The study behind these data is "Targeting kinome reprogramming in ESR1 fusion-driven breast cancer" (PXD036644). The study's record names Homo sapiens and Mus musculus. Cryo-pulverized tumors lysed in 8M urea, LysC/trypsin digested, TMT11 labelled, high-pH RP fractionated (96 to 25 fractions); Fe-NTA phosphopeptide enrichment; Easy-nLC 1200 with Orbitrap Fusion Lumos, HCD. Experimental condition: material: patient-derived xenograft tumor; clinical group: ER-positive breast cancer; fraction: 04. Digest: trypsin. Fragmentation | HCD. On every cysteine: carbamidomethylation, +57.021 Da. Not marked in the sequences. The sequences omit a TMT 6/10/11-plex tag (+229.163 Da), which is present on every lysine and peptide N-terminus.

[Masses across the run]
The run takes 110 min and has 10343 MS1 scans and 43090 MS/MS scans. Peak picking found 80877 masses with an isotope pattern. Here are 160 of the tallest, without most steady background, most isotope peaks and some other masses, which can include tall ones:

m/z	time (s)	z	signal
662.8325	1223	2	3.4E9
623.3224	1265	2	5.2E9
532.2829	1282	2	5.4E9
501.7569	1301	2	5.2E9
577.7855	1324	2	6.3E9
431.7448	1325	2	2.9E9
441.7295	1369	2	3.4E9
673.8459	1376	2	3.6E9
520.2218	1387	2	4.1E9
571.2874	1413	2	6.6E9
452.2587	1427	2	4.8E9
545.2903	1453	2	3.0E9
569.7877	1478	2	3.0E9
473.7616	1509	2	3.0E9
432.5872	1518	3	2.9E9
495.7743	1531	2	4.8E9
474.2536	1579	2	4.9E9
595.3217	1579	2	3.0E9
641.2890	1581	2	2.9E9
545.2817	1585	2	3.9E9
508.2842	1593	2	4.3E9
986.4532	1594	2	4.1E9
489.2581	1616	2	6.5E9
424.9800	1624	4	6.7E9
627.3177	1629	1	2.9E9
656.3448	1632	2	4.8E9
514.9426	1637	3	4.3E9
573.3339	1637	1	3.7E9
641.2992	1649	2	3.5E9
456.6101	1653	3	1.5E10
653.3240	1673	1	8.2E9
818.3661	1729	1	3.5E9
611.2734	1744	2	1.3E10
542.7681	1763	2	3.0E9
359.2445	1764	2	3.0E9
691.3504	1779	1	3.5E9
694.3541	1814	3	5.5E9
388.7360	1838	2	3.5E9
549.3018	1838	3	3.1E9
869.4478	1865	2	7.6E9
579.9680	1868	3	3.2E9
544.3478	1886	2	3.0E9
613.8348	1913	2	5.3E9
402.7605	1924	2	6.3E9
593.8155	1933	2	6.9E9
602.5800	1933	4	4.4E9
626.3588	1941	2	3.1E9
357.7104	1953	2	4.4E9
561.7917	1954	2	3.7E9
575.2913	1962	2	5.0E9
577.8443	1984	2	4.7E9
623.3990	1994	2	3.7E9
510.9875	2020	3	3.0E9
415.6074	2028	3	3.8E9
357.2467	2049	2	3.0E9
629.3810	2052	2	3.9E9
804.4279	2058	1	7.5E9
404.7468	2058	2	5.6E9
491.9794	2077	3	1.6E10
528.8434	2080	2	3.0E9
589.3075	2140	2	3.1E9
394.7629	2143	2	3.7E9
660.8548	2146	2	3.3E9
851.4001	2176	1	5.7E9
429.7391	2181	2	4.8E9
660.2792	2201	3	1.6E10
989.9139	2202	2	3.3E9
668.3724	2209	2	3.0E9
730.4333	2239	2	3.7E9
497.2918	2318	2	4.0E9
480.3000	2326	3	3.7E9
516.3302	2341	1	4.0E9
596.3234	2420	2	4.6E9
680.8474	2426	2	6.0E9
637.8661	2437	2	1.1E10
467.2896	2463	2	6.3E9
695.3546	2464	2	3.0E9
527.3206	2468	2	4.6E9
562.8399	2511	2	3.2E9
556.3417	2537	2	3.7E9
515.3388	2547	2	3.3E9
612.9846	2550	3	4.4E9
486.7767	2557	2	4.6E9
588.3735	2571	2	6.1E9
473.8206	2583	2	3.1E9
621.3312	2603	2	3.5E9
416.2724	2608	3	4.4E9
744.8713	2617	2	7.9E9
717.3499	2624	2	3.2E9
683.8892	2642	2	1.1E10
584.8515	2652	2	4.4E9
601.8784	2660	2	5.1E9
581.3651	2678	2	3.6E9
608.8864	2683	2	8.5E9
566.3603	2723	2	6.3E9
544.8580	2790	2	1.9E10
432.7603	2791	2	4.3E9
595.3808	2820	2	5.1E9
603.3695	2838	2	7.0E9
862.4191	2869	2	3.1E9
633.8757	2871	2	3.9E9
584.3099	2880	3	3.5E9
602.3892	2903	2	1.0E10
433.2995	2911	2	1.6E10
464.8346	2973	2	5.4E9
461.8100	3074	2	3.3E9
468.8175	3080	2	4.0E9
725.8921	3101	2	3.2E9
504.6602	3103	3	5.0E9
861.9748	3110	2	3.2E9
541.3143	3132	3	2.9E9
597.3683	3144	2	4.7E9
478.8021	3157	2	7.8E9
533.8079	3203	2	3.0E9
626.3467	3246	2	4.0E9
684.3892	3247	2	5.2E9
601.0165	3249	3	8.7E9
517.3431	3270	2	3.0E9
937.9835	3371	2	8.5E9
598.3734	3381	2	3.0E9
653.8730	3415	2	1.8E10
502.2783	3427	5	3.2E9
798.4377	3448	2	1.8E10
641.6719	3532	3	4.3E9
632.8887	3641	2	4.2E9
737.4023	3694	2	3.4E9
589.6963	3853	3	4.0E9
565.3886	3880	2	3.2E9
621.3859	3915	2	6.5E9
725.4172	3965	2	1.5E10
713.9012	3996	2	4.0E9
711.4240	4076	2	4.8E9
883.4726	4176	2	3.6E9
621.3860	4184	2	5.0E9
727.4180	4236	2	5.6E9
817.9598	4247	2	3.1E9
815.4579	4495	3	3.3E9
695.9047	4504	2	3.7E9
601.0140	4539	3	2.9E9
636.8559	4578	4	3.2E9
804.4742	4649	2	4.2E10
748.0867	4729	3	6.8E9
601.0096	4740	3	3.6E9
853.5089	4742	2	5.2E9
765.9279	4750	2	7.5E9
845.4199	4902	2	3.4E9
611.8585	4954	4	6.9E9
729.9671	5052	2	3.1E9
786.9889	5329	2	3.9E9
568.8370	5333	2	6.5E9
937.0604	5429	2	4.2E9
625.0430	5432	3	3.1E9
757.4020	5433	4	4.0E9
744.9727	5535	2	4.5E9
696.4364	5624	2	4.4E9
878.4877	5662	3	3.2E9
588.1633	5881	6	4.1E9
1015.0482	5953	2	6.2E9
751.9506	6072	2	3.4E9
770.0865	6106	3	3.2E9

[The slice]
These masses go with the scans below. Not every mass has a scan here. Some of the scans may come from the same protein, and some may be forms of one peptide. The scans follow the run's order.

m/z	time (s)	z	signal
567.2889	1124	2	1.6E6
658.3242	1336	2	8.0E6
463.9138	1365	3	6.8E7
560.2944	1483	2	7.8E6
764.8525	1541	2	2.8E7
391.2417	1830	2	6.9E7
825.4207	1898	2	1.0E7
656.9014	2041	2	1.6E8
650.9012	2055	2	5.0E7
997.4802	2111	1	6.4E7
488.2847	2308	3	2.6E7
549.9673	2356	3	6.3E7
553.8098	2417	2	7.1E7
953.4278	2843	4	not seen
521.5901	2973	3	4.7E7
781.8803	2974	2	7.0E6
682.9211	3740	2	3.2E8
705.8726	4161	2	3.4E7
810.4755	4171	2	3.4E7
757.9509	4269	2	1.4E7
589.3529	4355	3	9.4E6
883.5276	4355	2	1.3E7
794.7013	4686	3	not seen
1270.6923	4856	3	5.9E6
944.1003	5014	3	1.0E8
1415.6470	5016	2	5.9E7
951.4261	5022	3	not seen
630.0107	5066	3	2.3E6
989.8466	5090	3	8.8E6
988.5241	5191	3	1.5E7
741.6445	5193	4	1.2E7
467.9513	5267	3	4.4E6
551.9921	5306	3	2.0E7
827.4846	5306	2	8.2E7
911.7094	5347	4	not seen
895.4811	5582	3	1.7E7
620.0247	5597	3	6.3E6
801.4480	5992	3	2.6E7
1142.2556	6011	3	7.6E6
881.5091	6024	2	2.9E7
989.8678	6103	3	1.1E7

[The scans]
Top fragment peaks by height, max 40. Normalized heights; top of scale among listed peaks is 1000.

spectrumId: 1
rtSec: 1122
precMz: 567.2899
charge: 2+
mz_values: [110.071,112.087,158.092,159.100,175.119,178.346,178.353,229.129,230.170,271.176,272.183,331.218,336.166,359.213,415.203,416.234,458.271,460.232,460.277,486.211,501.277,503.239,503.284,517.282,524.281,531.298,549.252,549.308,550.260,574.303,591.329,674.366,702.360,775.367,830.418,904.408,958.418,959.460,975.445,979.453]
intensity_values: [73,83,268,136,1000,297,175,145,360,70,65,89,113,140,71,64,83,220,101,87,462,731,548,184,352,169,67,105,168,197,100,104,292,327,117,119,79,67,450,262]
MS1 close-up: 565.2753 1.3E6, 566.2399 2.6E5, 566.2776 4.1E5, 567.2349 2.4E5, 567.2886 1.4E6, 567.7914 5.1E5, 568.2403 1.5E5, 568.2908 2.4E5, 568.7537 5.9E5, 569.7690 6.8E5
Potential peptides:
1. EGTGQQER, almost certain, 99%
From: La-related protein 1 (LARP1, Q6PKG0, Homo sapiens)
Ion assignments:
- y1, 175.12
- whole tag, 230.17
- y7, 775.37
- b5, 702.36
- y1-NH3, 158.09
- b4, 574.30
- b3, 517.28
- b1, 359.21
- b6, 830.42
- a5, 674.37
- a1, 331.22
- immonium R-NH3, 112.09
- b7, 959.46
- b2, 416.23

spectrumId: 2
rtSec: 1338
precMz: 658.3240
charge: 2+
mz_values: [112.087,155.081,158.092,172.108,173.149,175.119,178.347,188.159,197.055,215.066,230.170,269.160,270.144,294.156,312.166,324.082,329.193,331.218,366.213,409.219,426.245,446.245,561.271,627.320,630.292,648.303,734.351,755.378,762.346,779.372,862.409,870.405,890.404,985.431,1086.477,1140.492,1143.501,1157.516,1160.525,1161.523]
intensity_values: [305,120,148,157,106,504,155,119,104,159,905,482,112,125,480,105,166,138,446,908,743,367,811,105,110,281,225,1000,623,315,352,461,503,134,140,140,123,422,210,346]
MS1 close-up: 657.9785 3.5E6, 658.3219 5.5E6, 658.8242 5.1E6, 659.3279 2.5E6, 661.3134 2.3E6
Potential peptides:
1. TDDSNQPPGR, almost certain, 99%
From: Disco-interacting protein 2 homolog C (DIP2C, Q9Y2E4, Homo sapiens)
Ion assignments:
- y7, 755.38
- y4-NH3, 409.22
- whole tag, 230.17
- b3, 561.27
- y4, 426.25
- b5, 762.35
- y1, 175.12
- b6, 890.40
- y3-NH3, 312.17
- y8, 870.41
- b2, 446.25
- a6, 862.41
- immonium R-NH3, 112.09
- b4, 648.30
- a5, 734.35
- y3, 329.19
- y1-NH3, 158.09
- b1, 331.22
- y9, 985.43
- int. PG, 155.08
- b4-H2O, 630.29

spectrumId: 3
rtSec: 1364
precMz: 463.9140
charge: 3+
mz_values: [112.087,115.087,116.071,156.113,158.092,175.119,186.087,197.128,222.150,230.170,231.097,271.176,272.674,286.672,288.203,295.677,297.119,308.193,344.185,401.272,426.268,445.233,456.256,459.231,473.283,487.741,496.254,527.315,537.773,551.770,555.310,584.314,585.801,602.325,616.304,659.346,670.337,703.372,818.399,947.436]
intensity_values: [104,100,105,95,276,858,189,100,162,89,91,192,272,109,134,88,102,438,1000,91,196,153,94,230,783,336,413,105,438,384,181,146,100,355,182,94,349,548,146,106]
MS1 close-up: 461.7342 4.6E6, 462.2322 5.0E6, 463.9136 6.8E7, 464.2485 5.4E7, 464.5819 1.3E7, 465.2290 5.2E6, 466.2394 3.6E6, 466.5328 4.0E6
Potential peptides:
1. GREDTEGQIR, almost certain, 99%
From: Protein AHNAK2 (AHNAK2, Q8IVF2, Homo sapiens)
Ion assignments:
- b4 2+, 344.19
- y1, 175.12
- y4, 473.28
- y6, 703.37
- b8 2+, 551.77
- y5, 602.33
- b4-NH3, 670.34
- b7 2+, 487.74
- y1-NH3, 158.09
- b6 2+, 459.23
- b2-NH3, 426.27
- y2-NH3, 271.18
- int. GQ, 186.09
- b3-NH3, 555.31
- b2 2+, 222.15
- y5-H2O, 584.31
- y7, 818.40
- y2, 288.20
- b3 2+, 286.67
- y8, 947.44
- immonium R-NH3, 112.09
- y4-NH3, 456.26
- int. TE, 231.10
- whole tag, 230.17

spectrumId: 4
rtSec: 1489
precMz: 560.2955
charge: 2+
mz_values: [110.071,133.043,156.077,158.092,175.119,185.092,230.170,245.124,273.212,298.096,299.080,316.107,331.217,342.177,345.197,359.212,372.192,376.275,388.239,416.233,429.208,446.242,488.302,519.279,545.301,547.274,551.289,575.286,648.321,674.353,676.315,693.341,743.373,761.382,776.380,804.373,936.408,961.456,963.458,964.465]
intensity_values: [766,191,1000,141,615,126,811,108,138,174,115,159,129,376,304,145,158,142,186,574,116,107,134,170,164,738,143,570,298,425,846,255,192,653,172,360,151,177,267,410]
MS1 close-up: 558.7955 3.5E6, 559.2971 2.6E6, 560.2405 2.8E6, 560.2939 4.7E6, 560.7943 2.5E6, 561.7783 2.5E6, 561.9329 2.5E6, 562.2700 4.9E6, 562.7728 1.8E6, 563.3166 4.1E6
Potential peptides:
1. ESEVSPSR, almost certain, 99%
From: Serologically defined colon cancer antigen 8 (SDCCAG8, Q86SQ7, Homo sapiens)
Ion assignments:
- whole tag, 230.17
- b5, 761.38
- y1, 175.12
- b3, 575.29
- b4, 674.35
- y3-NH3, 342.18
- b5-H2O, 743.37
- y5, 545.30
- y7-H2O 2+, 372.19
- b1, 359.21
- precursor-H2O 2+, 551.29
- y1-NH3, 158.09
- a1, 331.22
- y4-NH3, 429.21
- y2-NH3, 245.12
- b2, 446.24

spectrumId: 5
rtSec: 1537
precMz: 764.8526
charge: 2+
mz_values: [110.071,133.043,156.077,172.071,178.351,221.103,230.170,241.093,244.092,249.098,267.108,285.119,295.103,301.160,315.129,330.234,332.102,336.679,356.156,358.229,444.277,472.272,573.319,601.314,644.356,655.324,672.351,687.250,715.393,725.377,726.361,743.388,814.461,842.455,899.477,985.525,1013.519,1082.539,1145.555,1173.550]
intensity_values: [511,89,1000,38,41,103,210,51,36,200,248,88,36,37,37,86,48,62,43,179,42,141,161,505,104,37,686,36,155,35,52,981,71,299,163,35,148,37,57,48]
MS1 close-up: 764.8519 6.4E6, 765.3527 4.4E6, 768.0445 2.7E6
Potential peptides:
1. QNEAAVGNCAEH, almost certain, 99%
From: Coiled-coil-helix-coiled-coil-helix domain-containing protein 5 (CHCHD5, Q9BSY4, Homo sapiens)
Ion assignments:
- y1, 156.08
- b5, 743.39
- b4, 672.35
- immonium H, 110.07
- b3, 601.31
- b6, 842.46
- y2-H2O, 267.11
- whole tag, 230.17
- b1, 358.23
- b7, 899.48
- a3, 573.32
- a5, 715.39
- b8, 1013.52
- b2, 472.27
- a4, 644.36
- immonium C(cam), 133.04
- y2, 285.12
- a1, 330.23
- a6, 814.46
- a9, 1145.56
- b5-NH3, 726.36
- int. GNC, 332.10
- b9, 1173.55
- y3, 356.16
- a2, 444.28
- int. GN, 172.07
- int. NEA, 315.13
- b4-NH3, 655.32
- int. NE, 244.09
- y6, 687.25
- b5-H2O, 725.38
- a8, 985.53

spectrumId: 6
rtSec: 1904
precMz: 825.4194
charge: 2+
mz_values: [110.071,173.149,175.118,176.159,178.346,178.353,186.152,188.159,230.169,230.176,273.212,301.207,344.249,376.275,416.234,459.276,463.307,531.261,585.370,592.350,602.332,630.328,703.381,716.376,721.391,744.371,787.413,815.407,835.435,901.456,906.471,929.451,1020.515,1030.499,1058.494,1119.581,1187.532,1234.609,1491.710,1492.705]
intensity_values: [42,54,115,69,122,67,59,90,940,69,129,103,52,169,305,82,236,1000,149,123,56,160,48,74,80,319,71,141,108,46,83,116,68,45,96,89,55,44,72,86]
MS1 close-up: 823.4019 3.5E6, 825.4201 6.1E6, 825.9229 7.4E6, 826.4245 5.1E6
Potential peptides:
1. ADDVNANEESK, almost certain, 99%
From: Lymphatic vessel endothelial hyaluronic acid receptor 1 (Lyve1, Q8BHC0, Mus musculus)
Ion assignments:
- b3, 531.26
- whole tag, 230.17
- b5, 744.37
- b2, 416.23
- y2, 463.31
- y1, 376.28
- b4, 630.33
- b6, 815.41
- a1, 273.21
- y3, 592.35
- b7, 929.45
- y5, 835.44
- b1, 301.21
- b8, 1058.49
- y8, 1119.58
- y6, 906.47
- y4, 721.39
- a5, 716.38
- a6, 787.41
- y7, 1020.52
- a4, 602.33
- b9, 1187.53
- y4-H2O, 703.38
- a7, 901.46
- a8, 1030.50
- y9, 1234.61

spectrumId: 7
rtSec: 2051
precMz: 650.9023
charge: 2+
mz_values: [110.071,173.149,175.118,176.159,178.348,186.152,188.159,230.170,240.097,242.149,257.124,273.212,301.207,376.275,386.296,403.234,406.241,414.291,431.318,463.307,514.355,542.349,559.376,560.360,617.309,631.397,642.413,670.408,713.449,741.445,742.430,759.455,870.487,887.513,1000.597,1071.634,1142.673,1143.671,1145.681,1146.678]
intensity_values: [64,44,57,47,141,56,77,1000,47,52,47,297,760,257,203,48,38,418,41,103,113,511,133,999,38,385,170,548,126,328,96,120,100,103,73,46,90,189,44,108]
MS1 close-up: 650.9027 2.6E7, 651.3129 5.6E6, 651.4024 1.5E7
Potential peptides:
1. AIQQAPSK, almost certain, 99%
From: Hepatocyte nuclear factor 3-alpha (FOXA1, P55317, Homo sapiens)
Ion assignments:
- whole tag, 230.17
- y3, 560.36
- b1, 301.21
- b4, 670.41
- b3, 542.35
- b2, 414.29
- y4, 631.40
- b5, 741.45
- a1, 273.21
- y1, 376.28
- a2, 386.30
- a4, 642.41
- a5, 713.45
- y5, 759.46
- a3, 514.36
- y2, 463.31
- y6, 887.51
- y6-NH3, 870.49
- y5-NH3, 742.43
- y7, 1000.60
- int. IQ, 242.15
- int. QQ, 257.12

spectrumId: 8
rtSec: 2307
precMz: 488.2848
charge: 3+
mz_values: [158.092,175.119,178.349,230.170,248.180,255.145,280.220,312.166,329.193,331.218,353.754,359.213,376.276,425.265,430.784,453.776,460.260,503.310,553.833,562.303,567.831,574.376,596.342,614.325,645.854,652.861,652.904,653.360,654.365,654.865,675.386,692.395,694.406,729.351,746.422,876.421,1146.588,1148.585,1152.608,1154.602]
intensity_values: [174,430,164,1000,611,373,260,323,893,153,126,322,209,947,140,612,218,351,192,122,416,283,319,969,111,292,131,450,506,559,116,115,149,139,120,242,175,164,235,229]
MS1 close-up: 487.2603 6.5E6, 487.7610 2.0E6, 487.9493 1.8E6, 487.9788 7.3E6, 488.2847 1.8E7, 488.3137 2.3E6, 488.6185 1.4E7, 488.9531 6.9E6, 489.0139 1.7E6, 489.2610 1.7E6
Potential peptides:
1. KFDGVEGPR, almost certain, 99%
From: La-related protein 1 (LARP1, Q6PKG0, Homo sapiens)
Ion assignments:
- whole tag, 230.17
- y6, 614.33
- b3 2+, 425.27
- y3, 329.19
- b4 2+, 453.78
- y1, 175.12
- b6 2+, 567.83
- y2-NH3, 255.15
- b5 2+, 503.31
- y3-NH3, 312.17
- b7 2+, 596.34
- y8, 876.42
- y1-NH3, 158.09
- y7, 729.35

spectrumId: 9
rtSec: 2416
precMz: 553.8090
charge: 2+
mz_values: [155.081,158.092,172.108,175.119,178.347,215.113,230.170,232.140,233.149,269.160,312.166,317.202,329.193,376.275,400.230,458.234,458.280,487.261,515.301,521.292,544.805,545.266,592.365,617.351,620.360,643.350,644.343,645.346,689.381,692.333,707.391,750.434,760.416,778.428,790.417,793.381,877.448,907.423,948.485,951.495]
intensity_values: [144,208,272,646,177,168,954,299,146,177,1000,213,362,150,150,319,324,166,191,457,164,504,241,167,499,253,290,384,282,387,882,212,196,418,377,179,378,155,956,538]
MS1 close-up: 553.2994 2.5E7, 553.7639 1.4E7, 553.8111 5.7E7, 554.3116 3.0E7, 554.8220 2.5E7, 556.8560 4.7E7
Potential peptides:
1. SFGVSAPGR, almost certain, 99%
From: Protein AHNAK2 (AHNAK2, Q8IVF2, Homo sapiens)
Ion assignments:
- y3-NH3, 312.17
- whole tag, 230.17
- b5, 707.39
- y1, 175.12
- b4, 620.36
- b3, 521.29
- b6, 778.43
- y8, 790.42
- y3, 329.19
- y2, 232.14
- b5-H2O, 689.38
- y7, 643.35
- a4, 592.37
- b1, 317.20
- a6, 750.43
- y1-NH3, 158.09
- b6-H2O, 760.42
- y2-NH3, 215.11
- y5, 487.26
- precursor-H2O 2+, 544.81
- y4, 400.23
- int. PG, 155.08

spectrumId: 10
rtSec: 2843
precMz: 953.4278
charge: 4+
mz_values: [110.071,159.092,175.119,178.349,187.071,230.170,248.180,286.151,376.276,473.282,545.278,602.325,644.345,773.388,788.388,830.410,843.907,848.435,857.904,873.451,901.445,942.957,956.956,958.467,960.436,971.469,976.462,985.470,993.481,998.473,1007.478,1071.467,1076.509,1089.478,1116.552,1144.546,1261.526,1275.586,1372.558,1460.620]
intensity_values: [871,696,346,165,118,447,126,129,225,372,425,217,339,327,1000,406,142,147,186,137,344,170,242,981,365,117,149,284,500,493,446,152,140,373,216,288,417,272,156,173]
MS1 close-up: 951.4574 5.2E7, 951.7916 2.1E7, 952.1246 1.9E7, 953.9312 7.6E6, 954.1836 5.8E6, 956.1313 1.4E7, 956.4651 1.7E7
Potential peptides:
1. GEEVEGAGWMPGREPTTHAEAQGDEGDGEEGLQR, almost certain, 99%
From: Protein AHNAK2 (AHNAK2, Q8IVF2, Homo sapiens)
Ion assignments:
- y7, 788.39
- b8, 958.47
- immonium H, 110.07
- immonium W, 159.09
- b17-H2O 2+, 998.47
- whole tag, 230.17
- b17 2+, 1007.48
- b3, 545.28
- y12, 1261.53
- b6, 830.41
- y10, 1089.48
- y4, 473.28
- y9, 960.44
- y1, 175.12
- b7, 901.45
- b4, 644.35
- b5, 773.39
- b9, 1144.55
- b10, 1275.59
- b16 2+, 956.96
- y5, 602.33
- a9, 1116.55
- b14 2+, 857.90
- y14, 1460.62
- y13-NH3, 1372.56
- y10-H2O, 1071.47
- a7, 873.45
- y2-NH3, 286.15
- int. EG, 187.07

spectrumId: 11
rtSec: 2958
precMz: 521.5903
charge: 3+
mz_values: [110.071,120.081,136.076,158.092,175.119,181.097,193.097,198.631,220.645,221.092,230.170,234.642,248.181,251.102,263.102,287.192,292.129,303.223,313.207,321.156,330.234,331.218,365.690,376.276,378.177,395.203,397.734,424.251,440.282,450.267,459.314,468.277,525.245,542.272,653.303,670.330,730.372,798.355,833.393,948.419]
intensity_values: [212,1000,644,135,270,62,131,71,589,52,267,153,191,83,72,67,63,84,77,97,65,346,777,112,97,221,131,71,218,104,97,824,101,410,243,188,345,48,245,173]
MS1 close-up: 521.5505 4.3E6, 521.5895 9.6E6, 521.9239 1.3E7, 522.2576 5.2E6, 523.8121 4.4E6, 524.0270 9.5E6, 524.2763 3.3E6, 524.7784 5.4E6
Potential peptides:
1. THFDYQFGYR, almost certain, 99%
From: La-related protein 1 (LARP1, Q6PKG0, Homo sapiens)
Ion assignments:
- immonium F, 120.08
- b2, 468.28
- b4 2+, 365.69
- immonium Y, 136.08
- y4, 542.27
- b1, 331.22
- b4, 730.37
- y1, 175.12
- whole tag, 230.17
- y6, 833.39
- y5-NH3, 653.30
- y3, 395.20
- a2, 440.28
- immonium H, 110.07
- y5, 670.33
- y7, 948.42
- b2 2+, 234.64
- y1-NH3, 158.09
- int. GY-CO, 193.10
- b2-H2O, 450.27
- y4-NH3, 525.25
- y3-NH3, 378.18
- y2-NH3, 321.16
- a1, 303.22
- int. FD, 263.10
- int. YQ, 292.13
- int. GY, 221.09

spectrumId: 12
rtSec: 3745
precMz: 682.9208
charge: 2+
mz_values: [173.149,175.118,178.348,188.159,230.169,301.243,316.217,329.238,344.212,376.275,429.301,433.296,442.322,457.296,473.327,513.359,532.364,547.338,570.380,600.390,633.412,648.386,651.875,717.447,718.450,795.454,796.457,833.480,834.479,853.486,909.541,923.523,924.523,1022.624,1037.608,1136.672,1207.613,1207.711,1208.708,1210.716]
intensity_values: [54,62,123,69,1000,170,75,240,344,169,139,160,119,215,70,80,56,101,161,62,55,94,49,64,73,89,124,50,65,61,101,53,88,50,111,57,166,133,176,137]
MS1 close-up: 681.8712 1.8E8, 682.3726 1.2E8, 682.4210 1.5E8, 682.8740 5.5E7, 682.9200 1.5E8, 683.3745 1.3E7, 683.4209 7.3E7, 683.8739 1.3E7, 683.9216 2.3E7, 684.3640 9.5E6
Potential peptides:
1. NILFTGNK, highly likely, 90%
From: Aftiphilin (AFTPH, Q6ULP2, Homo sapiens)
Ion assignments:
- whole tag, 230.17
- b1, 344.21
- b2, 457.30
- y1, 376.28
- b3, 570.38
- a2, 429.30
- y3, 547.34
- y4, 648.39
- y5, 795.45
- a1, 316.22
- b4, 717.45
Probably co-isolated: VIASMTVGK (2+), giving y2 433.30, b2 442.32, b3 513.36, y3 532.36, b4 600.39, y4 633.41

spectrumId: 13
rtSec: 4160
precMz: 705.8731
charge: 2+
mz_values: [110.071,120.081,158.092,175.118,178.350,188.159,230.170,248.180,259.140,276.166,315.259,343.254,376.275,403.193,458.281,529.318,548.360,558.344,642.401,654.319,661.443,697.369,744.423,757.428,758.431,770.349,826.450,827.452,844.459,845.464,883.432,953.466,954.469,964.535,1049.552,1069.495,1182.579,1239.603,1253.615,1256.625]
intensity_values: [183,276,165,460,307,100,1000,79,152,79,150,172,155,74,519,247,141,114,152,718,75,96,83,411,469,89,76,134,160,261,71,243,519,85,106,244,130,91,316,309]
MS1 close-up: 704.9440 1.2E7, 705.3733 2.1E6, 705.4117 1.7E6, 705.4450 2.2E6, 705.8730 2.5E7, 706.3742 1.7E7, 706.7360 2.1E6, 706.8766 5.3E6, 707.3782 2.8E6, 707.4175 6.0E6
Potential peptides:
1. LDALDSFGSTR, almost certain, 99%
From: Zinc finger CCCH domain-containing protein 7B (ZC3H7B, Q9UGR2, Homo sapiens)
Ion assignments:
- whole tag, 230.17
- y6, 654.32
- b2, 458.28
- y1, 175.12
- b5, 757.43
- immonium F, 120.08
- b3, 529.32
- y9, 953.47
- b1, 343.25
- y1-NH3, 158.09
- b6, 844.46
- y2-NH3, 259.14
- b4, 642.40
- a1, 315.26
- y2, 276.17
- b6-H2O, 826.45
- y4-NH3, 403.19

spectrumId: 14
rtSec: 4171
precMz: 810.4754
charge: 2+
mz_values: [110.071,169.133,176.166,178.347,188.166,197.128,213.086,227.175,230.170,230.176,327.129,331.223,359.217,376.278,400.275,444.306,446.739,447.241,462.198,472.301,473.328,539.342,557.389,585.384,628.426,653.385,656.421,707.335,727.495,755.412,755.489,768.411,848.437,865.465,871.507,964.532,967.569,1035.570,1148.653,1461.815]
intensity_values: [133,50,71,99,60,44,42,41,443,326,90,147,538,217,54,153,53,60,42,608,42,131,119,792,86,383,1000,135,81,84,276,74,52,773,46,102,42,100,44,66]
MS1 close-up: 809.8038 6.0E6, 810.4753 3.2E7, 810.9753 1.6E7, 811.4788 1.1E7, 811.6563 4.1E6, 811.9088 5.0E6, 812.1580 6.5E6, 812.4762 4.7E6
Potential peptides:
1. ELLAVPDNYK, almost certain, 99%
From: Phosphoserine aminotransferase (PSAT1, Q9Y617, Homo sapiens)
Ion assignments:
- b4, 656.42
- b3, 585.38
- y5, 865.47
- b2, 472.30
- b1, 359.22
- whole tag, 230.17
- y3, 653.39
- b5, 755.49
- y1, 376.28
- a2, 444.31
- a1, 331.22
- y2, 539.34
- a3, 557.39
- y6, 964.53
- y7, 1035.57
- int. PDN, 327.13
- a4, 628.43
- a5, 727.50
- y4, 768.41
- y5-NH3, 848.44
- int. VP-CO, 169.13
- int. VP, 197.13
- y8, 1148.65
- b7, 967.57
- int. PD, 213.09
- int. LL, 227.18

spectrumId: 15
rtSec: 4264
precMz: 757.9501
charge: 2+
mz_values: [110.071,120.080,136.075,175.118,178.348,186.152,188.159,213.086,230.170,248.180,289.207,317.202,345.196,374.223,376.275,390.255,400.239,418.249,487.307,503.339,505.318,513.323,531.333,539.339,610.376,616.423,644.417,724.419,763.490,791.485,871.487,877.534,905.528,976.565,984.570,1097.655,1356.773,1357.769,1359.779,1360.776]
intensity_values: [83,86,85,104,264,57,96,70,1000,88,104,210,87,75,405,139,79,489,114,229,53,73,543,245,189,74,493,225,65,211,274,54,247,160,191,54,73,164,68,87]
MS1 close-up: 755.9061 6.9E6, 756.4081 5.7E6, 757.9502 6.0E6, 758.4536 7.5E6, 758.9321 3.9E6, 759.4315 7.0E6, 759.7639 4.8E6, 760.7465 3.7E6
Potential peptides:
1. STILFNAYK, almost certain, 99%
From: Intraflagellar transport protein 52 homolog (IFT52, Q9Y366, Homo sapiens)
Ion assignments:
- whole tag, 230.17
- b3, 531.33
- b4, 644.42
- b2, 418.25
- y1, 376.28
- y5, 871.49
- b6, 905.53
- y2, 539.34
- a3, 503.34
- y4, 724.42
- b5, 791.49
- b1, 317.20
- y6, 984.57
- y3, 610.38
- b7, 976.57
- a2, 390.26
- a1, 289.21
- immonium F, 120.08
- immonium Y, 136.08
- b2-H2O, 400.24
- a4, 616.42
- b3-H2O, 513.32
- a5, 763.49
- a6, 877.53
- y7, 1097.66

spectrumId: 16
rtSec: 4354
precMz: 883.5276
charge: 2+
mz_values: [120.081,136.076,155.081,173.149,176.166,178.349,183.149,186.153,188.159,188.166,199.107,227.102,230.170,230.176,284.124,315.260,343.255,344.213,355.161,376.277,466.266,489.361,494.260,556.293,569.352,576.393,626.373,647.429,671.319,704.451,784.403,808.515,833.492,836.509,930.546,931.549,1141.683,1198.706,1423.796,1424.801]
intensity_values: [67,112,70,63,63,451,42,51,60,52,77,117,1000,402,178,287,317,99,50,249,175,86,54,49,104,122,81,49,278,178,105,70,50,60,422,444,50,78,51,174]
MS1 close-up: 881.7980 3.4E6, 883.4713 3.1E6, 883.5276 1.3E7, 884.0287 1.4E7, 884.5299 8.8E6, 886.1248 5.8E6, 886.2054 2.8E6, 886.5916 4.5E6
Potential peptides:
1. LPEGPLPEGASLK, almost certain, 99%
From: Protein AHNAK2 (AHNAK2, Q8IVF2, Homo sapiens)
Ion assignments:
- whole tag, 230.17
- y7 isotope, 931.55
- y7, 930.55
- b1, 343.26
- a1, 315.26
- y1, 376.28
- y5, 704.45
- int. PEG, 284.12
- y3, 576.39
- b3, 569.35
- y2, 489.36
- b4, 626.37
- a6, 808.52
- b6, 836.51
- int. PEGPL, 494.26
- y12, 1423.80
- y6, 833.49
- int. PEGA, 355.16
- y4, 647.43

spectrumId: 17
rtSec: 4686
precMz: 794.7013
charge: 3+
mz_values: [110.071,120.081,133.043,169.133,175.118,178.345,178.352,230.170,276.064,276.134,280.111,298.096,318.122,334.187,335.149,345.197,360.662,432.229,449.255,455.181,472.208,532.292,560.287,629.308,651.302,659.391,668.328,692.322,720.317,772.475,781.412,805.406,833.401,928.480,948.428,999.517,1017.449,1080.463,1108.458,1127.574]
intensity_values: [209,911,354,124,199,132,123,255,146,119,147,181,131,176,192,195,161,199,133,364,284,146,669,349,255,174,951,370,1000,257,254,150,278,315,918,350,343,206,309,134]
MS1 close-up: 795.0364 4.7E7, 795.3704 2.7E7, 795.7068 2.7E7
Potential peptides:
1. DSQCIDCFQAFLPVHCR, almost certain, 99%
From: GPI alpha-1,4-mannosyltransferase I, stabilizing subunit (PIGX, Q8TBF5, Homo sapiens)
Ion assignments:
- b4, 720.32
- y5, 668.33
- b6, 948.43
- immonium F, 120.08
- b3, 560.29
- a4, 692.32
- y3-NH3, 455.18
- immonium C(cam), 133.04
- y8, 999.52
- y10-NH3 2+, 629.31
- y7, 928.48
- b7, 1108.46
- y3, 472.21
- b5, 833.40
- whole tag, 230.17
- y5-NH3, 651.30
- y6, 781.41
- immonium H, 110.07
- a7, 1080.46
- b2, 432.23
- y1, 175.12
- b1, 345.20
- y2, 335.15
- int. HC, 298.10
- int. PVH, 334.19
- a5, 805.41
- a3, 532.29
- int. DC, 276.06
- y9, 1127.57
- y2-NH3, 318.12
- int. FQ, 276.13

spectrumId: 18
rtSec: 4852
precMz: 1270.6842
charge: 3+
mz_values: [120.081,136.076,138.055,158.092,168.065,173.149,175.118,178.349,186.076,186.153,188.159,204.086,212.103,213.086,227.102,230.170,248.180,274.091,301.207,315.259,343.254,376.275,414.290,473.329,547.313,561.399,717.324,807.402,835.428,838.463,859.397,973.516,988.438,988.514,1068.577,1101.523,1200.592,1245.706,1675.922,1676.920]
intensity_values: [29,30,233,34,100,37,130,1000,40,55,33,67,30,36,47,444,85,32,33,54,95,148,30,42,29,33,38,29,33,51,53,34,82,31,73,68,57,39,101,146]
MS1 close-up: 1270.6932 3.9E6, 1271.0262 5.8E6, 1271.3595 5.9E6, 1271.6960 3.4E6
Potential peptides: none found

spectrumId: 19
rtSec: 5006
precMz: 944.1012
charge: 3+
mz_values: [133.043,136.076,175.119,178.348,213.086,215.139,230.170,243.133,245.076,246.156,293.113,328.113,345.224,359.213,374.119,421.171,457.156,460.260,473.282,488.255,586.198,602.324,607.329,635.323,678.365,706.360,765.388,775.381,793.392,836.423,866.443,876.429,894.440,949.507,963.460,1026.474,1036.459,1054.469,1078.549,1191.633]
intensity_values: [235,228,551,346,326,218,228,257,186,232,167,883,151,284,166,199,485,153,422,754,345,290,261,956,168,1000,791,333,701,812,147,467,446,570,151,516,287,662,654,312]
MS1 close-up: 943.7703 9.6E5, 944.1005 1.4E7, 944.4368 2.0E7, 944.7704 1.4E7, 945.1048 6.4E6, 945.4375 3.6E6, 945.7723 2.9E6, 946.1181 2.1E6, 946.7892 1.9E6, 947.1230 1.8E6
Potential peptides:
1. EEFASTCPDDEEIELAYEQVAR, almost certain, 99%
From: Chloride intracellular channel protein 1 (Clic1, Q9Z1Q5, Mus musculus)
Ion assignments:
- b4, 706.36
- b3, 635.32
- int. PDD, 328.11
- y7, 836.42
- y6, 765.39
- b2, 488.26
- b5, 793.39
- b7, 1054.47
- y9, 1078.55
- y8, 949.51
- y1, 175.12
- a7, 1026.47
- int. PDDE, 457.16
- b6-H2O, 876.43
- b6, 894.44
- y4, 473.28
- int. PDDEE, 586.20
- b5-H2O, 775.38
- int. PD, 213.09
- y10, 1191.63
- y5, 602.32
- b7-H2O, 1036.46
- b1, 359.21
- a3, 607.33
- int. EI, 243.13
- immonium C(cam), 133.04
- y2, 246.16
- immonium Y, 136.08
- whole tag, 230.17
- int. EI-CO, 215.14
- int. YEQ, 421.17
- int. DE, 245.08
- a4, 678.37
- int. YE, 293.11
- int. DEE, 374.12
- a2, 460.26
- y3, 345.22
- a6, 866.44

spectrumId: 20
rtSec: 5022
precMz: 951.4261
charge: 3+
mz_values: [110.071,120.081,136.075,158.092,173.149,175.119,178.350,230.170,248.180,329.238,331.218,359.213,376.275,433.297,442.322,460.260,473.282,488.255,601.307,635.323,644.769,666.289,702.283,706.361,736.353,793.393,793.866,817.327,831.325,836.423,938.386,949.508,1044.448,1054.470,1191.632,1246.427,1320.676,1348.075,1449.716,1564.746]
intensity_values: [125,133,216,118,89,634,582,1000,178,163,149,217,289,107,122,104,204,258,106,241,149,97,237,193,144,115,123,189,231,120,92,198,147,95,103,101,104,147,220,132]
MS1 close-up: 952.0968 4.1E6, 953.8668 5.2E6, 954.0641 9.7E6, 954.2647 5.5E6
Compared with scan 19, the neutral mass is about 21.97 Da heavier. Recurring here: scan 19's b4, b5, b7, y1, y4, y7, y8 and y10.
Potential peptides:
1. EEFASTCPDDEEIELAYEQVAR + a sodium ion in place of a proton (+21.982 Da) (site open), highly likely, 90%
From: Chloride intracellular channel protein 1 (Clic1, Q9Z1Q5, Mus musculus)
Ion assignments:
- whole tag, 230.17
- y1, 175.12
- b2, 488.26
- b3, 635.32
- y12, 1449.72
- b1, 359.21
- immonium Y, 136.08
- y4, 473.28
- y8, 949.51
- b4, 706.36
- a1, 331.22
- immonium F, 120.08
- y13, 1564.75
- y7, 836.42
- y1-NH3, 158.09
- b5, 793.39
- a2, 460.26
- y11, 1320.68
- y10, 1191.63
- b7, 1054.47

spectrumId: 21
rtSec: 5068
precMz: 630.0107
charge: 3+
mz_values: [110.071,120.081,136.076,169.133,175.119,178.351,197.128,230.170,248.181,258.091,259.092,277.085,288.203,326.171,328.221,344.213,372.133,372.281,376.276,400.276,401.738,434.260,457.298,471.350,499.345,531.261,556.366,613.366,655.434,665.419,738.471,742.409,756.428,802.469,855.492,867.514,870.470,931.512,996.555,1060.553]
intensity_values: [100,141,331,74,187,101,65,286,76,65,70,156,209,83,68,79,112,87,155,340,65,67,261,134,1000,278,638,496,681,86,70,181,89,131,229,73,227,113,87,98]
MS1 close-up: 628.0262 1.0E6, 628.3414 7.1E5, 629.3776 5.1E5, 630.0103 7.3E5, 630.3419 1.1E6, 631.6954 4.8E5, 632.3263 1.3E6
Potential peptides:
1. GLVPCNYLEPVELR, almost certain, 99%
From: Neutrophil cytosol factor 2 (Ncf2, O70145, Mus musculus)
Ion assignments:
- b3, 499.35
- y5, 613.37
- b2, 400.28
- immonium Y, 136.08
- whole tag, 230.17
- y7, 855.49
- b6, 870.47
- y2, 288.20
- y1, 175.12
- y6, 742.41
- a3, 471.35
- int. PCN, 372.13
- b5, 756.43
- a2, 372.28
- int. EPV, 326.17
- int. VP-CO, 169.13
- int. VP, 197.13
- int. PC, 258.09

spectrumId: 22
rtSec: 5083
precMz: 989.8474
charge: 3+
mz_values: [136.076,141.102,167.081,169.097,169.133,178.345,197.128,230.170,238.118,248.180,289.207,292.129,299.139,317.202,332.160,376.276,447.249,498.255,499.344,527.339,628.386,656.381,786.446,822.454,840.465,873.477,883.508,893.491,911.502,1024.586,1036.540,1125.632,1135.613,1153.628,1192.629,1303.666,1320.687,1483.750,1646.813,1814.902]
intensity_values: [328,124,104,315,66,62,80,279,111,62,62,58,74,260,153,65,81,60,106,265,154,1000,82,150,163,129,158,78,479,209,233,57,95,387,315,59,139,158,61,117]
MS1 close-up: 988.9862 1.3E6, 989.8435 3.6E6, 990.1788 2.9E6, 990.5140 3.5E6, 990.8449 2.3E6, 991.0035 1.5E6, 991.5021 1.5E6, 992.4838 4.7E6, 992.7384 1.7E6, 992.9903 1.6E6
Potential peptides:
1. SPIEPSALEPAYYQGVYSRPVLNTS, almost certain, 99%
From: Hepatocyte nuclear factor 3-alpha (FOXA1, P55317, Homo sapiens)
Ion assignments:
- b4, 656.38
- b7, 911.50
- b9, 1153.63
- immonium Y, 136.08
- y11, 1192.63
- int. PA, 169.10
- whole tag, 230.17
- b3, 527.34
- b1, 317.20
- y9, 1036.54
- b8, 1024.59
- b6, 840.47
- y13, 1483.75
- a7, 883.51
- a4, 628.39
- int. PAY, 332.16
- b6-H2O, 822.45
- y12, 1320.69
- y8, 873.48
- int. PA-CO, 141.10
- y16, 1814.90
- a3, 499.34
- y10, 1135.61
- y7, 786.45
- int. PV, 197.13
- b7-H2O, 893.49
- int. PV-CO, 169.13
- a1, 289.21
- y14, 1646.81
- int. PSALE, 498.26
- y12-NH3, 1303.67
- int. YQ, 292.13
- a9, 1125.63

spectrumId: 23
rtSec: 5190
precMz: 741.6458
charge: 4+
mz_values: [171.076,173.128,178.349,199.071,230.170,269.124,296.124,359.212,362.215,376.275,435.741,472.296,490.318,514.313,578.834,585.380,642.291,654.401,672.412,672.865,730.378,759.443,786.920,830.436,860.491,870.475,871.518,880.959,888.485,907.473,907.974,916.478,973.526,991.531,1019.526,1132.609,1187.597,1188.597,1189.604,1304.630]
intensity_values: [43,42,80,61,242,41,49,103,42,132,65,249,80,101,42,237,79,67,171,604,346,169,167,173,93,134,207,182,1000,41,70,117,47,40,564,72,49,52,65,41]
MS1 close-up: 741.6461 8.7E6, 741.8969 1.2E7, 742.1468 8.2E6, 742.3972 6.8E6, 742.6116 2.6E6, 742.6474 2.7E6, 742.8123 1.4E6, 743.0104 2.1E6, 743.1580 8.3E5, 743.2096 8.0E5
Potential peptides:
1. EIISSEMLATSIDGMERPGNLNK, almost certain, 99%
From: Aftiphilin (AFTPH, Q6ULP2, Homo sapiens)
Ion assignments:
- b6, 888.49
- y10 2+, 672.87
- b7, 1019.53
- y11 2+, 730.38
- b2, 472.30
- whole tag, 230.17
- b3, 585.38
- y6, 871.52
- y14 2+, 880.96
- y13 2+, 830.44
- b4, 672.41
- b5, 759.44
- y12 2+, 786.92
- b6-H2O, 870.48
- y1, 376.28
- y15 2+, 916.48
- b1, 359.21
- y7 2+, 514.31
- a6, 860.49
- y2, 490.32
- b8, 1132.61
- y15-H2O 2+ isotope, 907.97
- b4-H2O, 654.40
- y8 2+, 578.83
- y15-H2O 2+, 907.47
- int. PGN, 269.12
- a7, 991.53

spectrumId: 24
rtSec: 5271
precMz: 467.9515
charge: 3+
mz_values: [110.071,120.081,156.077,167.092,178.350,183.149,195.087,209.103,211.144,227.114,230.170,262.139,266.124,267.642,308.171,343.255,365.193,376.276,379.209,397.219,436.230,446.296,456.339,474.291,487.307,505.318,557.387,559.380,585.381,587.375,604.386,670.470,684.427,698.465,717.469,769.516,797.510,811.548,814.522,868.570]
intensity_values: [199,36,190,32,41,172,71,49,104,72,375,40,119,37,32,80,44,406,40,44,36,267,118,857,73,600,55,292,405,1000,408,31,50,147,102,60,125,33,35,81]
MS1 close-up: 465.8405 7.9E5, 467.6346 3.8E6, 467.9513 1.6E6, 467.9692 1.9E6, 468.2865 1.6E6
Potential peptides:
1. LLELIGHAVAH, almost certain, 99%
From: Interferon-induced protein with tetratricopeptide repeats 2 (IFIT2, P09913, Homo sapiens)
Ion assignments:
- b3, 585.38
- whole tag, 230.17
- immonium H, 110.07
- y1, 156.08
- b4, 698.47
- int. GHA, 266.12
- b2, 456.34
- b6, 868.57
- b1, 343.26
- y2, 227.11
- a3, 557.39
- y2-H2O, 209.10
- y4, 397.22
- int. GHAV, 365.19
- y4-H2O, 379.21
- y5 2+, 267.64
- b5, 811.55
- y3-H2O, 308.17
- a4, 670.47

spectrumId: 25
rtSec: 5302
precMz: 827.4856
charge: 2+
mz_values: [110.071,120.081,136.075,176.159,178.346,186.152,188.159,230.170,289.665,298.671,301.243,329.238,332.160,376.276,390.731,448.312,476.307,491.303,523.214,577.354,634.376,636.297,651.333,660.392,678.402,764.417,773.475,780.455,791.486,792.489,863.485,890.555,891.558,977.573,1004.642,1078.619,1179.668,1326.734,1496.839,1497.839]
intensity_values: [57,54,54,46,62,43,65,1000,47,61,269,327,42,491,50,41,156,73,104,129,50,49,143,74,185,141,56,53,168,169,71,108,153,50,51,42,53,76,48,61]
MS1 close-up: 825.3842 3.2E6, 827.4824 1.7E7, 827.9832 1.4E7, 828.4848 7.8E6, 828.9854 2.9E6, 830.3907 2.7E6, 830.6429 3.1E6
Potential peptides:
1. VFTTLVLCDK, almost certain, 99%
From: Superkiller complex protein 2 (SKIC2, Q15477, Homo sapiens)
Ion assignments:
- whole tag, 230.17
- y1, 376.28
- b1, 329.24
- a1, 301.24
- b4, 678.40
- b5 isotope, 792.49
- b5, 791.49
- b2, 476.31
- y3, 651.33
- y4, 764.42
- b3, 577.35
- b6, 890.56
- b4-H2O, 660.39
- y2, 491.30
- y5, 863.49
- b5-H2O, 773.48
- immonium F, 120.08
- a2, 448.31

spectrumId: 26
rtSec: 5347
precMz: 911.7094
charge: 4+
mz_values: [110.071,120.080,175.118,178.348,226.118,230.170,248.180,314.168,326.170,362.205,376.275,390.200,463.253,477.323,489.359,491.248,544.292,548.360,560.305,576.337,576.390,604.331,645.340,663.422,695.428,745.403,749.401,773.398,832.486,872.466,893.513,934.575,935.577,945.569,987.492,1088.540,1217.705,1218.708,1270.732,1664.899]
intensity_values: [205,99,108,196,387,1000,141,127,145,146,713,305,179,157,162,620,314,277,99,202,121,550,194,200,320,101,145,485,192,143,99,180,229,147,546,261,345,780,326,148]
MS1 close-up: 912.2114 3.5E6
Potential peptides:
1. EGQTQVDTPQIGDMAYWSHPIDLHFATK, highly likely, 90%
From: B9 domain-containing protein 2 (B9D2, Q9BPU9, Homo sapiens)
Ion assignments:
- whole tag, 230.17
- y1, 376.28
- b7, 987.49
- b5, 773.40
- y9, 1270.73
- y4, 695.43
- b3, 544.29
- y3, 548.36
- b8, 1088.54
- immonium H, 110.07
- b4, 645.34
- y5, 832.49
- y2, 477.32
- y6, 945.57
- int. PID, 326.17
- b6, 872.47
- a5, 745.40
- immonium F, 120.08
Probably co-isolated: CTLPWGTLSSLK (2+), giving y2 489.36, b2 491.25, y3 576.39, b3 604.33, y4 663.42, y7 934.58, y9 1217.71

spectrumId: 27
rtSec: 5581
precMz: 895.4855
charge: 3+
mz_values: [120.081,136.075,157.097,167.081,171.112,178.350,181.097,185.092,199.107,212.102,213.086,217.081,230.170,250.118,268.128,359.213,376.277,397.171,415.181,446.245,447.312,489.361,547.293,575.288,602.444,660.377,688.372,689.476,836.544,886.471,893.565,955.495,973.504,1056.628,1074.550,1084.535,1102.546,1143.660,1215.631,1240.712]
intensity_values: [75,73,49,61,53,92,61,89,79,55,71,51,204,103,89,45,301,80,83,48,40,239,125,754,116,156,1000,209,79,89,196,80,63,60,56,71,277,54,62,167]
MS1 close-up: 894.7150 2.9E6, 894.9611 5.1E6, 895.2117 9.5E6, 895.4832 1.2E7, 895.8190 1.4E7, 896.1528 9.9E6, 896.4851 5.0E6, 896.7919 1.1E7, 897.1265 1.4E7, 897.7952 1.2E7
Potential peptides:
1. ESEIPTSEIQTPSYGFSLLK, almost certain, 99%
From: Protein AHNAK2 (AHNAK2, Q8IVF2, Homo sapiens)
Ion assignments:
- b4, 688.37
- b3, 575.29
- y1, 376.28
- b8, 1102.55
- y2, 489.36
- y4, 689.48
- whole tag, 230.17
- y6, 893.57
- y9, 1240.71
- a4, 660.38
- a3, 547.29
- y3, 602.44
- b6, 886.47
- int. PS, 185.09
- int. PTSE, 415.18
- b7-H2O, 955.50
- int. PT, 199.11
- y5, 836.54
- immonium F, 120.08
- immonium Y, 136.08
- b8-H2O, 1084.54
- b7, 973.50
- b9, 1215.63
- int. PS-H2O, 167.08
- int. PT-H2O, 181.10
- y7, 1056.63
- a8, 1074.55
- y8, 1143.66
- int. PT-CO, 171.11
- int. SE, 217.08
- int. PS-CO, 157.10
- b2, 446.25
- b1, 359.21

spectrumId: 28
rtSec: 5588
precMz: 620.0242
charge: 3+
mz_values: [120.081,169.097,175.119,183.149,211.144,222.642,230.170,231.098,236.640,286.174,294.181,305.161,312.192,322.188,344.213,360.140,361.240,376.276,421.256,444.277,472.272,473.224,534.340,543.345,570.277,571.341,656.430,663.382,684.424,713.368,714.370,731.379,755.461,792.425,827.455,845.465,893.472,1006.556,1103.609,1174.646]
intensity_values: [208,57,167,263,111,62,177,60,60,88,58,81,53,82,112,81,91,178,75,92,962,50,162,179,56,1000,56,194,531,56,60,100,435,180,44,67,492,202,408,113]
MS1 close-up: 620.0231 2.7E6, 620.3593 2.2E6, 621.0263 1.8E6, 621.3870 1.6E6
Potential peptides:
1. NQVIAPLTEELVFR, almost certain, 99%
From: CAAX prenyl protease 2 (RCE1, Q9Y256, Homo sapiens)
Ion assignments:
- b3, 571.34
- b2, 472.27
- b4, 684.42
- y7, 893.47
- b5, 755.46
- y9, 1103.61
- int. PL-CO, 183.15
- immonium F, 120.08
- y8, 1006.56
- y5, 663.38
- y6, 792.43
- a3, 543.35
- whole tag, 230.17
- y1, 175.12
- y4, 534.34
- y10, 1174.65
- b1, 344.21
- int. PL, 211.14
- a2, 444.28
- y2, 322.19
- int. TEE, 360.14
- y2-NH3, 305.16
- y3, 421.26
- int. TE, 231.10
- int. PLT-H2O, 294.18
- int. AP, 169.10
- a4, 656.43
- int. PLTEE, 570.28
- int. PLT, 312.19
- int. LTEE, 473.22

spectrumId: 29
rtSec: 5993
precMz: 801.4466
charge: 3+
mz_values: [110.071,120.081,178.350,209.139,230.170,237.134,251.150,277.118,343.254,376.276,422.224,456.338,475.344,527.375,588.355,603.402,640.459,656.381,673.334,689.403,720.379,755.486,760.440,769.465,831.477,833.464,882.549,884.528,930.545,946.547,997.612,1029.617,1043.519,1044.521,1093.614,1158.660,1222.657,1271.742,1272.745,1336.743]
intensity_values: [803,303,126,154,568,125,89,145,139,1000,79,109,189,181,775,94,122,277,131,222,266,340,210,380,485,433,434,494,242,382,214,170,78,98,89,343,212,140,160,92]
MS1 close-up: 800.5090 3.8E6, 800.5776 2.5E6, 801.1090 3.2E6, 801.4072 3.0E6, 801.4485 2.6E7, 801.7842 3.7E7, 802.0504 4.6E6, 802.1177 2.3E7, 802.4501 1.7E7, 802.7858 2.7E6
Potential peptides:
1. M(ox)LTELLFELHVAATPDK, almost certain, 98%
From: Protein NOXP20 (FAM114A1, Q8IWE2, Homo sapiens)
Ion assignments:
- y1, 376.28
- immonium H, 110.07
- y3, 588.36
- whole tag, 230.17
- y6, 831.48
- b6-CH4SO, 882.55
- b5, 833.46
- b6, 946.55
- b5-CH4SO, 769.47
- b8-CH4SO, 1158.66
- immonium F, 120.08
- b4-CH4SO, 656.38
- b4, 720.38
- y7, 930.55
- y4, 689.40
- b8, 1222.66
- y5, 760.44
- b7-CH4SO, 1029.62
- b9-CH4SO isotope, 1272.75
- int. HV-CO, 209.14
- int. FE, 277.12
- b9-CH4SO, 1271.74
- int. HV, 237.13
- int. LH, 251.15
- b7, 1093.61

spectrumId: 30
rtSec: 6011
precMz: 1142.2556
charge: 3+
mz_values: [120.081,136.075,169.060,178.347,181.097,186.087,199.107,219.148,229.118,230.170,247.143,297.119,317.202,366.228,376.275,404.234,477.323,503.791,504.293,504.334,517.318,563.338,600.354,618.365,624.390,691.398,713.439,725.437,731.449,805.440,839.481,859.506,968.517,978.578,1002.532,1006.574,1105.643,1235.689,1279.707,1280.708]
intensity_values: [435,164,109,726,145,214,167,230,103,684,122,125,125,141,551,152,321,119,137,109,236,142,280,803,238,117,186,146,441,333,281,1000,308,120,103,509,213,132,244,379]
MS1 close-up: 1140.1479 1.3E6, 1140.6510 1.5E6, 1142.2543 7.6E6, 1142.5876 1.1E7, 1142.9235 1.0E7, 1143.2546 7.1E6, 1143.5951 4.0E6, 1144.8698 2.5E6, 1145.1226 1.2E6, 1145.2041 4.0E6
Potential peptides:
1. SSLTIQFVEGQFVDSYDPTIENTFTK, almost certain, 99%
From: GTP-binding protein Rheb (RHEB, Q15382, Homo sapiens)
Ion assignments:
- b6, 859.51
- b4, 618.37
- whole tag, 230.17
- y1, 376.28
- b7, 1006.57
- b5, 731.45
- immonium F, 120.08
- y9 isotope, 1280.71
- y2, 477.32
- y6, 968.52
- y5, 839.48
- b4-H2O, 600.35
- y9, 1279.71
- y3, 624.39
- b3, 517.32
- int. FV-CO, 219.15
- int. GQ, 186.09
- b8, 1105.64
- b5-H2O, 713.44
- int. PT, 199.11
- immonium Y, 136.08
- b2, 404.23
- y4, 725.44
- int. PT-H2O, 181.10
- b1, 317.20
- int. FV, 247.14
- a7, 978.58
- int. VE, 229.12

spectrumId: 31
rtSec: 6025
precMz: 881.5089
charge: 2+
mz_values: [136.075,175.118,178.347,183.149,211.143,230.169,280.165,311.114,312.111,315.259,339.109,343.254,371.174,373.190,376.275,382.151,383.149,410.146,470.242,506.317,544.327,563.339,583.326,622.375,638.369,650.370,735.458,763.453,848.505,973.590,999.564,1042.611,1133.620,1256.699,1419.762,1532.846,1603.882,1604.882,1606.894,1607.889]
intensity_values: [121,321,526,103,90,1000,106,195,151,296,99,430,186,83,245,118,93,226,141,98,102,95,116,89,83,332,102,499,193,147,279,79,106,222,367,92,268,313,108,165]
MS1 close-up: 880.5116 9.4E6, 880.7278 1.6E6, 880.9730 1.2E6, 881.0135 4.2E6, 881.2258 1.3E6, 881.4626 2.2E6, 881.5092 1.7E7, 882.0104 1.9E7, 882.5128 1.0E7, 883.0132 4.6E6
Potential peptides:
1. LYGSLPLCVLLER, almost certain, 99%
From: CAAX prenyl protease 2 (RCE1, Q9Y256, Homo sapiens)
Ion assignments:
- whole tag, 230.17
- b5, 763.45
- b1, 343.25
- y12, 1419.76
- b4, 650.37
- y1, 175.12
- a1, 315.26
- y8, 999.56
- y11, 1256.70
- int. PLC, 371.17
- b7, 973.59
- int. PLCV, 470.24
- immonium Y, 136.08
- int. PLCVL, 583.33
- b8, 1133.62
- a5, 735.46
- b2, 506.32
- b3, 563.34
- a4, 622.38
- int. LCV, 373.19

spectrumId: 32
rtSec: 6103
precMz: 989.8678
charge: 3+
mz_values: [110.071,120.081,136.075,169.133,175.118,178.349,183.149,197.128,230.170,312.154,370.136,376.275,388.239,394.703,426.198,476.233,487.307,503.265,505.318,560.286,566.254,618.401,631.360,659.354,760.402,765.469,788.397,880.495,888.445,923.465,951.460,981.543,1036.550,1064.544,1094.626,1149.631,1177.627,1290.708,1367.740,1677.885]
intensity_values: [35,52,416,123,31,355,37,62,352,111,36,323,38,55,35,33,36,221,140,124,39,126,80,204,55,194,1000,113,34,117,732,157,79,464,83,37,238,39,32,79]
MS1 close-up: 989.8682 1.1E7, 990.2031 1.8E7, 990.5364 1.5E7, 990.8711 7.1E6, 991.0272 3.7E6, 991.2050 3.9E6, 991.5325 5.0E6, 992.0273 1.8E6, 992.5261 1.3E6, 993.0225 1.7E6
Potential peptides:
1. GTDGVEYLLIPVDNGTLTDFLEK, almost certain, 99%
From: Origin recognition complex subunit 2 (ORC2, Q13416, Homo sapiens)
Ion assignments:
- b6, 788.40
- b7, 951.46
- b8, 1064.54
- immonium Y, 136.08
- whole tag, 230.17
- y1, 376.28
- b9, 1177.63
- b3, 503.27
- b5, 659.35
- y4, 765.47
- y6, 981.54
- y2, 505.32
- y3, 618.40
- b4, 560.29
- int. PV-CO, 169.13
- a7, 923.47
- y5, 880.50
- int. PVD, 312.15
- y7, 1094.63
- a5, 631.36
- a8, 1036.55
- y13, 1677.89
- int. PV, 197.13
- a6, 760.40
- immonium F, 120.08
- b10, 1290.71
- b2, 388.24
- a9, 1149.63
- y2-H2O, 487.31
- int. PVDN, 426.20

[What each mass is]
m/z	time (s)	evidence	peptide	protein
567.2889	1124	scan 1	EGTGQQER	LARP1
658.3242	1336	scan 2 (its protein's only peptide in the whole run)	TDDSNQPPGR	DIP2C (rests on one peptide)
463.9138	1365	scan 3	GREDTEGQIR	AHNAK2
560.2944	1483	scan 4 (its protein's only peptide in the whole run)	ESEVSPSR	SDCCAG8 (rests on one peptide)
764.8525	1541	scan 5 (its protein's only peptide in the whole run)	QNEAAVGNCAEH	CHCHD5 (rests on one peptide)
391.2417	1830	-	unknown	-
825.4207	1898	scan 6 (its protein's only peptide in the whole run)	ADDVNANEESK	Lyve1 (rests on one peptide)
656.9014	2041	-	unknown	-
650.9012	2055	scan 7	AIQQAPSK	FOXA1
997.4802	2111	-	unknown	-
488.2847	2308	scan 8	KFDGVEGPR	LARP1
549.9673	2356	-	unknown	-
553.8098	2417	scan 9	SFGVSAPGR	AHNAK2
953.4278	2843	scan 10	GEEVEGAGWMPGREPTTHAEAQGDEGDGEEGLQR	AHNAK2
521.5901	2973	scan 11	THFDYQFGYR	LARP1
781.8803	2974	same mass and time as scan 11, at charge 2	THFDYQFGYR	LARP1
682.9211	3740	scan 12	NILFTGNK	AFTPH
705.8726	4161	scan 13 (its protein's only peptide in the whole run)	LDALDSFGSTR	ZC3H7B (rests on one peptide)
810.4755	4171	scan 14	ELLAVPDNYK	PSAT1
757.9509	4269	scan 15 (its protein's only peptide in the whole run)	STILFNAYK	IFT52 (rests on one peptide)
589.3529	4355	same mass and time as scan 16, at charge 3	LPEGPLPEGASLK	AHNAK2
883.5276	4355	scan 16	LPEGPLPEGASLK	AHNAK2
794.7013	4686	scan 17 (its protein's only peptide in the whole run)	DSQCIDCFQAFLPVHCR	PIGX (rests on one peptide)
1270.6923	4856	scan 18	unknown	-
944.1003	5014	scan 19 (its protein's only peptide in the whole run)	EEFASTCPDDEEIELAYEQVAR	Clic1 (rests on one peptide)
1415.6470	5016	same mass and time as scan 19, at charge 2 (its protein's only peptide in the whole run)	EEFASTCPDDEEIELAYEQVAR	Clic1 (rests on one peptide)
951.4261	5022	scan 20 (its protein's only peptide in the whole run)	EEFASTCPDDEEIELAYEQVAR plus a sodium ion in place of a proton (+21.982 Da), site not determined	Clic1 (rests on one peptide)
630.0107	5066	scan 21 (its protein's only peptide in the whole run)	GLVPCNYLEPVELR	Ncf2 (rests on one peptide)
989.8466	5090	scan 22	SPIEPSALEPAYYQGVYSRPVLNTS	FOXA1
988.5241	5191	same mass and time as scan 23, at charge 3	EIISSEMLATSIDGMERPGNLNK	AFTPH
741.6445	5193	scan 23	EIISSEMLATSIDGMERPGNLNK	AFTPH
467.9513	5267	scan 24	LLELIGHAVAH	IFIT2
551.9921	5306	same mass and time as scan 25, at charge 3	VFTTLVLCDK	SKIC2
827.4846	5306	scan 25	VFTTLVLCDK	SKIC2
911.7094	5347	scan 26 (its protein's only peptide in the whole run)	EGQTQVDTPQIGDMAYWSHPIDLHFATK	B9D2 (rests on one peptide)
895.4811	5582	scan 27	ESEIPTSEIQTPSYGFSLLK	AHNAK2
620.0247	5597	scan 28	NQVIAPLTEELVFR	RCE1
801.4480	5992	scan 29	M(ox)LTELLFELHVAATPDK	FAM114A1
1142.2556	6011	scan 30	SSLTIQFVEGQFVDSYDPTIENTFTK	RHEB
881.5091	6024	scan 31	LYGSLPLCVLLER	RCE1
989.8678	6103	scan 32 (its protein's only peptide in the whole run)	GTDGVEYLLIPVDNGTLTDFLEK	ORC2 (rests on one peptide)

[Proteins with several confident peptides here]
- Scans 1, 8 and 11: 3 peptides of La-related protein 1 (LARP1, Q6PKG0, Homo sapiens). These scans cover residues 66-73 and 357-375 of its 1096 residues.
- Scans 3, 9, 10, 16 and 27: 5 peptides of Protein AHNAK2 (AHNAK2, Q8IVF2, Homo sapiens). These scans cover residues 529-562, 572-581, 743-755, 1997-2005 and 5503-5522 of its 5795 residues.
- Scans 7 and 22: 2 peptides of Hepatocyte nuclear factor 3-alpha (FOXA1, P55317, Homo sapiens). These scans cover residues 182-189 and 448-472 of its 472 residues.
- Scans 12 and 23: 2 peptides of Aftiphilin (AFTPH, Q6ULP2, Homo sapiens). These scans cover residues 114-136 and 737-744 of its 936 residues.
- Scans 28 and 31: 2 peptides of CAAX prenyl protease 2 (RCE1, Q9Y256, Homo sapiens). These scans cover residues 167-180 and 307-319 of its 329 residues.